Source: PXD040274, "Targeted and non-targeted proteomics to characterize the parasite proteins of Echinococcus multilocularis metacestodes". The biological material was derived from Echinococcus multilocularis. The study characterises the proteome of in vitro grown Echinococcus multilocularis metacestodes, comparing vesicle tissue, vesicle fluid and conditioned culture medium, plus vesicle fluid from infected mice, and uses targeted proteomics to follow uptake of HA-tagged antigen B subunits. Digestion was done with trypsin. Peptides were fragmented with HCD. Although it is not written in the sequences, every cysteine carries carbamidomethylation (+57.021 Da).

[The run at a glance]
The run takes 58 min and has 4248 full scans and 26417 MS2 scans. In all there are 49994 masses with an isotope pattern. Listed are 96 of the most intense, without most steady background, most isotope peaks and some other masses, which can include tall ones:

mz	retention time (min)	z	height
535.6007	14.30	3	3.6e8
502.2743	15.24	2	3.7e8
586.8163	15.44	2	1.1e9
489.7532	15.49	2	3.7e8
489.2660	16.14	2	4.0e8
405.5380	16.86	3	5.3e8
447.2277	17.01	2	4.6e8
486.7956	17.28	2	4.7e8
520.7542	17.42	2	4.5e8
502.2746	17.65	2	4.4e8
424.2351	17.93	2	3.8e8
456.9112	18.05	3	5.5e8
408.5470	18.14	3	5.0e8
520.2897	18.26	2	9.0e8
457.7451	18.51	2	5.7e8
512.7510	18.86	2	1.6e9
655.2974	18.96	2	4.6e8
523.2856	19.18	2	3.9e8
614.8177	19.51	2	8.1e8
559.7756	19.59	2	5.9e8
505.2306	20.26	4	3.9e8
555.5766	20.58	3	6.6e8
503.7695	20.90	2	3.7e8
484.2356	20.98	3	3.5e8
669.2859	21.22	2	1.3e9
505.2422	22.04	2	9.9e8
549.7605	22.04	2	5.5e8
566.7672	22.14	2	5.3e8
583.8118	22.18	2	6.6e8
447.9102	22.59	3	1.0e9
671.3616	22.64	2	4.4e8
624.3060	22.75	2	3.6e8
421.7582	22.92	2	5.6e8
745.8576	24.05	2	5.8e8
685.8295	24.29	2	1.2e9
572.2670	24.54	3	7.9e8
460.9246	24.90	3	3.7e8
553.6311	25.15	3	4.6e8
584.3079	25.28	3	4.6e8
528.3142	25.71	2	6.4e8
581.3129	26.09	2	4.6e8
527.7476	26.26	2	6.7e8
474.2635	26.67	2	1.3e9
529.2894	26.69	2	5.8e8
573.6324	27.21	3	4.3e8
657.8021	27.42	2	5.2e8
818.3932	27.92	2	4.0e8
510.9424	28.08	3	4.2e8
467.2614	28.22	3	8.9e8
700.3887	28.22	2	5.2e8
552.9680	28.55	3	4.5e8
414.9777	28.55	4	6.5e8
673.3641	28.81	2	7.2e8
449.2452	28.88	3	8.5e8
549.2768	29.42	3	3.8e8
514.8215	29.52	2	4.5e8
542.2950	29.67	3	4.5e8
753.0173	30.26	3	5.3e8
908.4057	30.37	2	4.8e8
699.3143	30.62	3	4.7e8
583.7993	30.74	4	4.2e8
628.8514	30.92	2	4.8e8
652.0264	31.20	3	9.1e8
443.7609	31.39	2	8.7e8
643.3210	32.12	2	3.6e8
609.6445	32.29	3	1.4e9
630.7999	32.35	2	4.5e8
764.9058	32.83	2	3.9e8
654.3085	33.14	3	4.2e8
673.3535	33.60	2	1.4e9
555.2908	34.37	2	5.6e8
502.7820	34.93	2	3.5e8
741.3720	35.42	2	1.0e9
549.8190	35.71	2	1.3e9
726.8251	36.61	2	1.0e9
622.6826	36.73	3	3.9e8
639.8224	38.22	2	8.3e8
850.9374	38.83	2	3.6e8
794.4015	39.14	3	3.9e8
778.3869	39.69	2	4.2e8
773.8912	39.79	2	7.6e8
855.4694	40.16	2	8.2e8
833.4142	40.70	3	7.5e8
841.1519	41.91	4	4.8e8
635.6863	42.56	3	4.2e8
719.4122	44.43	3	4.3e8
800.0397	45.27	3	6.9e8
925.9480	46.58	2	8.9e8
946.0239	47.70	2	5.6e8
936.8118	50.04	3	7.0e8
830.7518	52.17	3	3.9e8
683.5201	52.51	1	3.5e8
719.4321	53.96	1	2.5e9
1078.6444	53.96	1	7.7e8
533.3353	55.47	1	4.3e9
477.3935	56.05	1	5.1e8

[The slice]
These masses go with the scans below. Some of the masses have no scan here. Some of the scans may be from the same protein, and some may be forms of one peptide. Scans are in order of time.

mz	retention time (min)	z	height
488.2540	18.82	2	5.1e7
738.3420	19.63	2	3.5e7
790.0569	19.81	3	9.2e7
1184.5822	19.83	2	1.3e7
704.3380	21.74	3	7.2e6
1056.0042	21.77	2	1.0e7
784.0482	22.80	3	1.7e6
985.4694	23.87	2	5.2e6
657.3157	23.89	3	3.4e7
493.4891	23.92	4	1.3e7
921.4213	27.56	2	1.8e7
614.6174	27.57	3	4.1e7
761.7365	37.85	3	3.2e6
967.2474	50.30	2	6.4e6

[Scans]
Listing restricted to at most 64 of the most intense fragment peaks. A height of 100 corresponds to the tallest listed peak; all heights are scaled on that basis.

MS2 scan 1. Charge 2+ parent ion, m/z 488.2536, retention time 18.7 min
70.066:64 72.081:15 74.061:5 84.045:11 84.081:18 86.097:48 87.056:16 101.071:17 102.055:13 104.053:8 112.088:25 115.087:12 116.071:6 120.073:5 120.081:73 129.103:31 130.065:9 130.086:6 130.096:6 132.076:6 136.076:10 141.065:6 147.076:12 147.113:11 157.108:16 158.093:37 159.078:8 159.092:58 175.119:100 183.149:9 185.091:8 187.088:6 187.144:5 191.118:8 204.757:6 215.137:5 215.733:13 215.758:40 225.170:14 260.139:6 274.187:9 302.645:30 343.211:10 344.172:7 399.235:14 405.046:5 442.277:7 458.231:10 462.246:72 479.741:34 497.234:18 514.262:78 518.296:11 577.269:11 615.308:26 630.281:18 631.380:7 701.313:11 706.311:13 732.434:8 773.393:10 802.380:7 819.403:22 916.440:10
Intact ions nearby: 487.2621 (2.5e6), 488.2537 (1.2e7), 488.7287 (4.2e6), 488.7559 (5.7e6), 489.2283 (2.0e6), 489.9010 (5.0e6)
Peaks accounted for:
175.12 y1+
462.25 y3+
577.27 y4+
706.31 y5+
819.40 y6+
399.24 b3+
514.26 b4+
615.31 b5+
157.11 y1-H2O+
158.09 y1-NH3+
344.17 y2-NH3+
802.38 y6-NH3+
497.23 b4-NH3+
479.74 precursor-NH3++
74.06 immonium T
84.05 immonium E-H2O
86.10 immonium L/I
102.06 immonium E
112.09 immonium R-NH3
159.09 immonium W
Proposed sequence: RLEDTWR (confident)
Source protein: Thyroid hormone receptor interactor 10 (EmuJ_000125900, A0A087VYS2)

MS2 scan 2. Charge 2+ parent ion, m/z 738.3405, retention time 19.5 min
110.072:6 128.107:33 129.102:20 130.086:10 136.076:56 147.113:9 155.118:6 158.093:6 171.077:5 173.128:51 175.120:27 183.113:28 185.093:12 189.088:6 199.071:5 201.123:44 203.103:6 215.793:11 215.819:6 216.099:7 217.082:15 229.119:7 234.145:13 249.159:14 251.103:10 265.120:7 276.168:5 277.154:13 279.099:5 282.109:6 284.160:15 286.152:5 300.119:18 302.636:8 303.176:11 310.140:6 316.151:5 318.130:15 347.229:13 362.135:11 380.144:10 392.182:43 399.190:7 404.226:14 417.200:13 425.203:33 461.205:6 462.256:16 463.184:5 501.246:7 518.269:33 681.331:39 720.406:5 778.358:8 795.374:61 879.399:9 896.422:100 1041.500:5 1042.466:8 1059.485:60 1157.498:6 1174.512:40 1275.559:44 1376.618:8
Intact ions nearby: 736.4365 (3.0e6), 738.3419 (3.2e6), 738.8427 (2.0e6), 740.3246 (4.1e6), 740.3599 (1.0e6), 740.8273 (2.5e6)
Peaks accounted for:
175.12 y1+
303.18 y2+
404.23 y3+
518.27 y4+
681.33 y5+
795.37 y6+
896.42 y7+
1059.49 y8+
1174.51 y9+
1275.56 y10+
1376.62 y11+
201.12 b2+
417.20 b4+
158.09 y1-NH3+
286.15 y2-NH3+
501.25 y4-NH3+
879.40 y7-NH3+
1042.47 y8-NH3+
183.11 b2-H2O+
284.16 b3-H2O+
399.19 b4-H2O+
173.13 a2+
185.09 internal-TT-H2O
189.09 internal-TD-CO
199.07 internal-TD-H2O
203.10 internal-TT
216.10 internal-TN
217.08 internal-TD
251.10 internal-DY-CO
265.12 internal-YT
279.10 internal-DY
300.12 internal-TTD-H2O
318.13 internal-TTD
362.14 internal-TDY-H2O
380.14 internal-TDY
136.08 immonium Y
Proposed sequence: VTTDYTNYNTQR (confident)
Source protein: Thyroid hormone receptor interactor 10 (EmuJ_000125900, A0A087VYS2)

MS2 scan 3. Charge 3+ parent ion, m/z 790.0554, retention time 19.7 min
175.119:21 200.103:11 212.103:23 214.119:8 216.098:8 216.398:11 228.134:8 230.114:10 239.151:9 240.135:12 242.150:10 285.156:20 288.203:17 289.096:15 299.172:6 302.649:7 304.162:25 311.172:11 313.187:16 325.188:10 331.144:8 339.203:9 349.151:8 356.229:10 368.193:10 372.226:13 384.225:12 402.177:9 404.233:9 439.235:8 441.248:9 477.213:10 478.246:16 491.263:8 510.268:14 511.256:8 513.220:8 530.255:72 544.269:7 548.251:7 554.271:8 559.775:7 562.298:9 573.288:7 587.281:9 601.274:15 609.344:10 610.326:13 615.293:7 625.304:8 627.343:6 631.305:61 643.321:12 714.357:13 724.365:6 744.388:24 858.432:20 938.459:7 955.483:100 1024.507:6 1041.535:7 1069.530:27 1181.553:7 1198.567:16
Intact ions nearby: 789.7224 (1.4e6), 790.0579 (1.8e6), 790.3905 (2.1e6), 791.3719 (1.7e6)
Peaks accounted for:
175.12 y1+
304.16 y2+
530.26 y4+
631.31 y5+
744.39 y6+
858.43 y7+
955.48 y8+
478.25 y8++
1069.53 y9+
1198.57 y10+
627.34 b6+
1041.54 b10+
938.46 y8-NH3+
1181.55 y10-NH3+
239.15 b2-H2O+
240.14 b2-NH3+
311.17 b3-NH3+
510.27 b5-H2O+
511.26 b5-NH3+
610.33 b6-NH3+
724.37 b7-NH3+
1024.51 b10-NH3+
200.10 internal-QA
212.10 internal-NP
214.12 internal-VN
216.10 internal-NT
228.13 internal-NI
230.11 internal-TQ
285.16 internal-AVN
325.19 internal-PNI
Proposed sequence: QKAEAVNTQAQENPNITPEER isolated at M+1 (confident)
Source protein: Thyroid hormone receptor interactor 10 (EmuJ_000125900, A0A087VYS2)

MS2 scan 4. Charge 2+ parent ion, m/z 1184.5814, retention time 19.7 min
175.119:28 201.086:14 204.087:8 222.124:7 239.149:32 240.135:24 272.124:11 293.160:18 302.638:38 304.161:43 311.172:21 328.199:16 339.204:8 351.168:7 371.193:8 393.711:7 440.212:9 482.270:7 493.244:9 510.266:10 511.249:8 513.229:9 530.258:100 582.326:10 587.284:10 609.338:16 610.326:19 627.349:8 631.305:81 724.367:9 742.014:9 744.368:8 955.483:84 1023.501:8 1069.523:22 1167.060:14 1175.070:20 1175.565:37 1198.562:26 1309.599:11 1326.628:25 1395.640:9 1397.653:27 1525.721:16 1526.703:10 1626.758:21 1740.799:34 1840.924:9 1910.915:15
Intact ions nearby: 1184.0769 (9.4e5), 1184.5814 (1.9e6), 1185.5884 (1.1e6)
Peaks accounted for:
175.12 y1+
304.16 y2+
530.26 y4+
631.31 y5+
955.48 y8+
1069.52 y9+
1198.56 y10+
1326.63 y11+
1397.65 y12+
1525.72 y13+
1626.76 y14+
1740.80 y15+
1910.92 y17+
328.20 b3+
627.35 b6+
513.23 y4-NH3+
1309.60 y11-NH3+
239.15 b2-H2O+
240.14 b2-NH3+
311.17 b3-NH3+
440.21 b4-NH3+
510.27 b5-H2O+
511.25 b5-NH3+
609.34 b6-H2O+
610.33 b6-NH3+
724.37 b7-NH3+
1395.64 b13-NH3+
1023.50 b19-H2O++
1175.07 precursor-H2O++
1175.57 precursor-NH3++
201.09 internal-AE
272.12 internal-AEA
371.19 internal-AEAV
Proposed sequence: QKAEAVNTQAQENPNITPEER isolated at M+1 (confident)
Source protein: Thyroid hormone receptor interactor 10 (EmuJ_000125900, A0A087VYS2)

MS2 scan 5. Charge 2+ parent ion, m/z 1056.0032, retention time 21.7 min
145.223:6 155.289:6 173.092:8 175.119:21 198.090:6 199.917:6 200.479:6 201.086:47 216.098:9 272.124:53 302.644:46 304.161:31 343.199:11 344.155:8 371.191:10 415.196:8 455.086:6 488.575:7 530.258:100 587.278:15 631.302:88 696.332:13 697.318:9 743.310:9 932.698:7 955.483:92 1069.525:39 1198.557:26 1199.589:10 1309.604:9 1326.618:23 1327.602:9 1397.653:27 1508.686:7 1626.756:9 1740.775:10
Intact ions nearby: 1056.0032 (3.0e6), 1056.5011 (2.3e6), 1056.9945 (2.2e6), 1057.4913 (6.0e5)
Peaks accounted for:
175.12 y1+
304.16 y2+
530.26 y4+
631.30 y5+
955.48 y8+
1069.53 y9+
1198.56 y10+
1326.62 y11+
1397.65 y12+
1626.76 y14+
201.09 b2+
272.12 b3+
371.19 b4+
415.20 y3-H2O+
1309.60 y11-NH3+
1508.69 y13-NH3+
696.33 b7-H2O+
697.32 b7-NH3+
173.09 a2+
343.20 a4+
216.10 internal-NT
344.16 internal-NTQ
Proposed sequence: AEAVNTQAQENPNITPEER (confident)
Source protein: Thyroid hormone receptor interactor 10 (EmuJ_000125900, A0A087VYS2)

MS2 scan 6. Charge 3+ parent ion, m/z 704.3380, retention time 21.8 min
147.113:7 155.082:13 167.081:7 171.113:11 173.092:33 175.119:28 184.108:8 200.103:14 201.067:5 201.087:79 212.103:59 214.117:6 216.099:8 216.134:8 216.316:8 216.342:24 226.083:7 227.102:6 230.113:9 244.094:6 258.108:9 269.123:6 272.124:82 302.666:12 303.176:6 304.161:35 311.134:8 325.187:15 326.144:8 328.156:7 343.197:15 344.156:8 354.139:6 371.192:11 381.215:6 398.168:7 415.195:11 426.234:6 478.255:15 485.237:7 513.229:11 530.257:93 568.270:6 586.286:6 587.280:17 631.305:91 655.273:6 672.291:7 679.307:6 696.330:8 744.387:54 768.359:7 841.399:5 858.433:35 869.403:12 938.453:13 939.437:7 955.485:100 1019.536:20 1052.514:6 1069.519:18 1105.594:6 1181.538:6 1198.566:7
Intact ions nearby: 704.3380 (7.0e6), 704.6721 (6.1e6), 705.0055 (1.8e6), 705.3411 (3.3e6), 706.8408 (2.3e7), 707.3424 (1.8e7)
Same neutral mass as scan 5, in a different charge state and at about the same time. Shared peaks include scan 5's b4+, y1+, y2+, y4+, y5+, y8+, y9+ and y10+.
Peaks accounted for:
175.12 y1+
304.16 y2+
530.26 y4+
631.31 y5+
744.39 y6+
858.43 y7+
955.49 y8+
1069.52 y9+
1198.57 y10+
201.09 b2+
272.12 b3+
371.19 b4+
485.24 b5+
586.29 b6+
415.20 y3-H2O+
513.23 y4-NH3+
841.40 y7-NH3+
938.45 y8-NH3+
1052.51 y9-NH3+
1181.54 y10-NH3+
568.27 b6-H2O+
696.33 b7-H2O+
768.36 b8-NH3+
173.09 a2+
343.20 a4+
171.11 internal-AV
184.11 internal-NP-CO
200.10 internal-QA
212.10 internal-NP
214.12 internal-VN
216.10 internal-NT
226.08 internal-EN-H2O
227.10 internal-PE
230.11 internal-TQ
244.09 internal-EN
258.11 internal-QE
325.19 internal-PNI
326.14 internal-NPN
344.16 internal-NTQ
426.23 internal-PNIT
Proposed sequence: AEAVNTQAQENPNITPEER (confident)
Source protein: Thyroid hormone receptor interactor 10 (EmuJ_000125900, A0A087VYS2)

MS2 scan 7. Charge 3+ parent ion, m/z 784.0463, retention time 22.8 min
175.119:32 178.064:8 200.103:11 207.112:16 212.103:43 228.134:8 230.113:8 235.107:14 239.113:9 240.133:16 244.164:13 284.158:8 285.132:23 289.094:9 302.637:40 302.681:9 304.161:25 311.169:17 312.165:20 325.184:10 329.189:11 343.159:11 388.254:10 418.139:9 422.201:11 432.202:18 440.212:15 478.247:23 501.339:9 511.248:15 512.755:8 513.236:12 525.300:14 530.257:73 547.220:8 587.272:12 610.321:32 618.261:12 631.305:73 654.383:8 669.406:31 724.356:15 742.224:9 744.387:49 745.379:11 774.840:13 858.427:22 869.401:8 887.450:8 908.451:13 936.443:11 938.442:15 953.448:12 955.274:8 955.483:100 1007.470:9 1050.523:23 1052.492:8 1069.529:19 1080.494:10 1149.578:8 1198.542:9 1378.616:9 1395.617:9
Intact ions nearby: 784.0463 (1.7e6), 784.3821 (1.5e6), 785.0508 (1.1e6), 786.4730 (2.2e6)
Relative to scan 6, this peptide measures about 239.12 Da heavier. The peaks in common include that scan's y1+, y2+, y4+, y5+, y6+, y7+, y8+ and y9+. Shifted by that mass: that scan's b2+ to 440.21 (b4+ here), b3+ to 511.25 (b5+ here), b4+ to 610.32 (b6+ here), b5+ to 724.36 (b7+ here).
Peaks accounted for:
175.12 y1+
304.16 y2+
530.26 y4+
631.31 y5+
744.39 y6+
858.43 y7+
955.48 y8+
478.25 y8++
1069.53 y9+
240.13 b2+
311.17 b3+
440.21 b4+
511.25 b5+
610.32 b6+
724.36 b7+
512.76 b10++
513.24 y4-NH3+
938.44 y8-NH3+
1052.49 y9-NH3+
422.20 b4-H2O+
936.44 b9-NH3+
1007.47 b10-NH3+
1378.62 b13-NH3+
200.10 internal-QA
212.10 internal-NP
228.13 internal-NI
230.11 internal-TQ
325.18 internal-PNI
Proposed sequence: [Gln->pyro-Glu]-QKAEAVNTQAQENPNITPEER (confident)
Source protein: Thyroid hormone receptor interactor 10 (EmuJ_000125900, A0A087VYS2)

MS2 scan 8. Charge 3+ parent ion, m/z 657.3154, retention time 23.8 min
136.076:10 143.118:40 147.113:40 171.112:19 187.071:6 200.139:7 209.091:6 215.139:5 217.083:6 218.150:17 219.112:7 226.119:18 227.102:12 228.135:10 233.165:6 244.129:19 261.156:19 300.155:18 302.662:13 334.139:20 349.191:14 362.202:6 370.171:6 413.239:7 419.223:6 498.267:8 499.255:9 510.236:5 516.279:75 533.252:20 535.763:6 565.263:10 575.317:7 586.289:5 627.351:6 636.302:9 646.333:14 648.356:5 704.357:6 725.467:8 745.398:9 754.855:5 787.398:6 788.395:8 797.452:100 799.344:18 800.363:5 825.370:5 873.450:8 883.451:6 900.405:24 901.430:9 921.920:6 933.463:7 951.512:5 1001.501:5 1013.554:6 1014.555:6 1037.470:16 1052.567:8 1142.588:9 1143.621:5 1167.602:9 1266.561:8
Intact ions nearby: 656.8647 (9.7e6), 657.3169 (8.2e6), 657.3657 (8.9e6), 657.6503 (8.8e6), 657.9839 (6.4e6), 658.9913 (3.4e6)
Peaks accounted for:
147.11 y1+
218.15 y2+
349.19 y3+
565.26 y5+
636.30 y6+
900.41 y8+
1037.47 y9+
1266.56 y11+
754.86 y13++
244.13 b2+
575.32 b5+
704.36 b6+
933.46 b8+
535.76 b9++
586.29 b10++
200.14 y2-H2O+
510.24 y9-H2O++
226.12 b2-H2O+
227.10 b2-NH3+
787.40 b7-H2O+
788.40 b7-NH3+
334.14 internal-DAF
136.08 immonium Y
Proposed sequence: KDAFIETQHTYASEMAK (confident)
Source protein: Thyroid hormone receptor interactor 10 (EmuJ_000125900, A0A087VYS2)
Probable second peptide in the scan: GIEILRDPGTNK, 2+, precursor 656.86. Ions: b2+ 171.11, y2+ 261.16, b3+ 300.16, y3+ 362.20, b4+ 413.24, y4+ 419.22, y5+ 516.28, b7+ 797.45, b10+ 1052.57

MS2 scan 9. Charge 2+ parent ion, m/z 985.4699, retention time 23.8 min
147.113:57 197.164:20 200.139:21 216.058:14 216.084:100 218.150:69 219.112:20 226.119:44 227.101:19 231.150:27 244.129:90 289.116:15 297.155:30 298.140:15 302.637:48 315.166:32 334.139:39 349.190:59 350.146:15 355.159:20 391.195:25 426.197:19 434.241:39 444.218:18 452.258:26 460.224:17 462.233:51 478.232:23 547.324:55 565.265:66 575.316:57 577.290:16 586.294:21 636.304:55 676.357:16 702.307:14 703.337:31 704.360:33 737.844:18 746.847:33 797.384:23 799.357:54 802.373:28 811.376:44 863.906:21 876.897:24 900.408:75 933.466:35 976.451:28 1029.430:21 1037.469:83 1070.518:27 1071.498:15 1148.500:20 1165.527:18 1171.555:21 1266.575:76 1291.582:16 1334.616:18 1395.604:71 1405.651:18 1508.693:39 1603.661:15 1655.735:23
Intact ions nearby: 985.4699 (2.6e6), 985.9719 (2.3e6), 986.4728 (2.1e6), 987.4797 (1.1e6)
The same neutral mass as scan 8, at another charge and at about the same time. Recurring here: that scan's y1+, y2+, y3+, y5+, y6+, y8+, y9+ and y11+.
Peaks accounted for:
147.11 y1+
218.15 y2+
349.19 y3+
478.23 y4+
565.27 y5+
636.30 y6+
799.36 y7+
900.41 y8+
1037.47 y9+
1165.53 y10+
1266.58 y11+
1395.60 y12+
1508.69 y13+
863.91 y15++
244.13 b2+
315.17 b3+
462.23 b4+
575.32 b5+
704.36 b6+
933.47 b8+
1070.52 b9+
1171.56 b10+
586.29 b10++
1334.62 b11+
1405.65 b12+
703.34 b12++
746.85 b13++
811.38 b14++
876.90 b15++
200.14 y2-H2O+
460.22 y4-H2O+
1148.50 y10-NH3+
226.12 b2-H2O+
227.10 b2-NH3+
297.16 b3-H2O+
298.14 b3-NH3+
444.22 b4-H2O+
577.29 b10-H2O++
737.84 b13-H2O++
802.37 b14-H2O++
434.24 a4+
547.32 a5+
976.45 precursor-H2O++
219.11 internal-AF
334.14 internal-DAF
Proposed sequence: KDAFIETQHTYASEMAK (confident)
Source protein: Thyroid hormone receptor interactor 10 (EmuJ_000125900, A0A087VYS2)

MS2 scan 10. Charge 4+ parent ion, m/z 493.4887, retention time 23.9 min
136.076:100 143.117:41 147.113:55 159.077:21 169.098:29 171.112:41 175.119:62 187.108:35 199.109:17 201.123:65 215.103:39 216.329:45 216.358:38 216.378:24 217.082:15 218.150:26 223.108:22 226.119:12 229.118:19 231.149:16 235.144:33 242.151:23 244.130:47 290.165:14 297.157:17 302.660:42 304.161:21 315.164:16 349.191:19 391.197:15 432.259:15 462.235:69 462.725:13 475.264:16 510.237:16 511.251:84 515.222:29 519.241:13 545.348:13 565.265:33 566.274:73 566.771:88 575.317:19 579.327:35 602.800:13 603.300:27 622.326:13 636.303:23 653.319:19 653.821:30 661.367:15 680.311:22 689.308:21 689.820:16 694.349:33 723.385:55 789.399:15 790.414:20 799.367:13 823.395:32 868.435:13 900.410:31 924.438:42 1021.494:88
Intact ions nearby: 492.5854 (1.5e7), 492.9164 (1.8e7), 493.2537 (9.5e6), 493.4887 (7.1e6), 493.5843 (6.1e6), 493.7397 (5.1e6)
Peaks accounted for:
147.11 y1+
218.15 y2+
349.19 y3+
565.27 y5+
636.30 y6+
799.37 y7+
900.41 y8+
519.24 y9++
244.13 b2+
315.16 b3+
462.24 b4+
575.32 b5+
391.20 b10+++
201.12 y2-NH3+
510.24 y9-H2O++
689.31 y12-H2O++
226.12 b2-H2O+
297.16 b3-H2O+
223.11 b4-NH3++
136.08 immonium Y
Proposed sequence: KDAFIETQHTYASEMAK isolated at M+1 (confident)
Source protein: Thyroid hormone receptor interactor 10 (EmuJ_000125900, A0A087VYS2)

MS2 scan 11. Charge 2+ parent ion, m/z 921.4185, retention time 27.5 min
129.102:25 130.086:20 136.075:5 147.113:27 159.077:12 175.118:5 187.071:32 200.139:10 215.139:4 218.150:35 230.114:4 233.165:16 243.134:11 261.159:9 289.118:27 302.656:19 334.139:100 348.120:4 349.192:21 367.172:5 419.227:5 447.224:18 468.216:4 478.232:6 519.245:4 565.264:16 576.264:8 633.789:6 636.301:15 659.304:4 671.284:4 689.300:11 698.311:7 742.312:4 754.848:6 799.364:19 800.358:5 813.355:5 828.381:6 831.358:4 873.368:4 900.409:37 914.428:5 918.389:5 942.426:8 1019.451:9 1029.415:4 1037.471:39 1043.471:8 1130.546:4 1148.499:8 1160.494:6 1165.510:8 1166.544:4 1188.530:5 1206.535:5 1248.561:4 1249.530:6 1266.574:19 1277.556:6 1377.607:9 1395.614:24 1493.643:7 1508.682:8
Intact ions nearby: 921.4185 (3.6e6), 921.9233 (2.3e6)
Against scan 8, this peptide measures about 128.10 Da lighter. Shared peaks include that scan's y2+, y3+, y5+, y6+, y8+, y9+, y11+ and y13++. Moved by the same mass: scan 8's b5+ to 447.22 (b4+ here), b6+ to 576.26 (b5+ here).
Peaks accounted for:
147.11 y1+
218.15 y2+
349.19 y3+
478.23 y4+
565.26 y5+
636.30 y6+
799.36 y7+
900.41 y8+
1037.47 y9+
519.25 y9++
1165.51 y10+
1266.57 y11+
633.79 y11++
1395.61 y12+
698.31 y12++
1508.68 y13+
754.85 y13++
828.38 y14++
187.07 b2+
334.14 b3+
447.22 b4+
576.26 b5+
942.43 b8+
1043.47 b9+
1206.54 b10+
1277.56 b11+
1493.64 b13+
129.10 y1-H2O+
130.09 y1-NH3+
200.14 y2-H2O+
1019.45 y9-H2O+
1148.50 y10-NH3+
1248.56 y11-H2O+
1249.53 y11-NH3+
1377.61 y12-H2O+
689.30 y12-H2O++
659.30 b6-H2O+
1188.53 b10-H2O+
159.08 a2+
419.23 a4+
914.43 a8+
215.14 internal-IE-CO
230.11 internal-TQ
233.17 internal-FI-CO
243.13 internal-IE
261.16 internal-FI
348.12 internal-SEM
367.17 internal-TQH
468.22 internal-TQHT
136.08 immonium Y
Proposed sequence: DAFIETQHTYASEMAK (confident)
Source protein: Thyroid hormone receptor interactor 10 (EmuJ_000125900, A0A087VYS2)

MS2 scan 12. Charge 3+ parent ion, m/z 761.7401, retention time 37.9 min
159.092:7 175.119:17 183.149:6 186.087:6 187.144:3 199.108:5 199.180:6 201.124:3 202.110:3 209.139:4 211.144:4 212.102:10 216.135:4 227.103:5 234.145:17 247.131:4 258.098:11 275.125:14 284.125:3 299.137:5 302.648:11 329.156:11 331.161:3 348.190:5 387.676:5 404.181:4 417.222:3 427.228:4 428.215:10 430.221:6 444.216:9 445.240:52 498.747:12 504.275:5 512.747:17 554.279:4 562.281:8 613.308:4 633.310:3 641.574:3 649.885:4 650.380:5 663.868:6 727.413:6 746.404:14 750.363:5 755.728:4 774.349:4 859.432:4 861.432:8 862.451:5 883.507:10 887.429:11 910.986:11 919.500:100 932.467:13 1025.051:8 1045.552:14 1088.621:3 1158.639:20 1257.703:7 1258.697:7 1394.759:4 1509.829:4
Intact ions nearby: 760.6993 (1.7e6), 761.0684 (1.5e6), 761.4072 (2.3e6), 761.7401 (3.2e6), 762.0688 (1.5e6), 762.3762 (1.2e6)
Peaks accounted for:
175.12 y1+
504.28 y4+
746.40 y6+
861.43 y7+
932.47 y8+
1045.55 y9+
1158.64 y10+
1257.70 y11+
1394.76 y12+
275.13 b2+
774.35 b6+
387.68 b6++
887.43 b7+
444.22 b7++
512.75 b8++
562.28 b9++
404.18 b3-H2O+
247.13 a2+
859.43 a7+
1258.70 y11+ 13C
Proposed sequence: HHFTHNIHVLLADLETIDR isolated at M+2 (probable)
Source protein: Thyroid hormone receptor interactor 10 (EmuJ_000125900, A0A087VYS2)

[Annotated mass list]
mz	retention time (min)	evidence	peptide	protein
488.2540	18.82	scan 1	RLEDTWR	Thyroid hormone receptor interactor 10 (A0A087VYS2)
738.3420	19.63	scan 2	VTTDYTNYNTQR	Thyroid hormone receptor interactor 10 (A0A087VYS2)
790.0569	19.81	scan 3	QKAEAVNTQAQENPNITPEER isolated at M+1	Thyroid hormone receptor interactor 10 (A0A087VYS2)
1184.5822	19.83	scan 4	QKAEAVNTQAQENPNITPEER isolated at M+1	Thyroid hormone receptor interactor 10 (A0A087VYS2)
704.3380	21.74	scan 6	AEAVNTQAQENPNITPEER	Thyroid hormone receptor interactor 10 (A0A087VYS2)
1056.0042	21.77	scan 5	AEAVNTQAQENPNITPEER	Thyroid hormone receptor interactor 10 (A0A087VYS2)
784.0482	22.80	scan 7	[Gln->pyro-Glu]-QKAEAVNTQAQENPNITPEER	Thyroid hormone receptor interactor 10 (A0A087VYS2)
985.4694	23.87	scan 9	KDAFIETQHTYASEMAK	Thyroid hormone receptor interactor 10 (A0A087VYS2)
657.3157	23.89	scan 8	KDAFIETQHTYASEMAK	Thyroid hormone receptor interactor 10 (A0A087VYS2)
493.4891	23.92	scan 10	KDAFIETQHTYASEMAK isolated at M+1	Thyroid hormone receptor interactor 10 (A0A087VYS2)
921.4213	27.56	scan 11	DAFIETQHTYASEMAK	Thyroid hormone receptor interactor 10 (A0A087VYS2)
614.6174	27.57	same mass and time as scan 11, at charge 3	DAFIETQHTYASEMAK	Thyroid hormone receptor interactor 10 (A0A087VYS2)
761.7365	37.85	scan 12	HHFTHNIHVLLADLETIDR isolated at M+2	Thyroid hormone receptor interactor 10 (A0A087VYS2)
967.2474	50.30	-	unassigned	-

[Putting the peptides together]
- Scans 1, 2, 3, 4, 5, 6, 7, 8, 9, 10, 11 and 12: 7 peptides of Thyroid hormone receptor interactor 10 (EmuJ_000125900, A0A087VYS2). These scans cover residues 119-130, 136-142, 152-172, 183-199 and 206-224 of its 539 residues.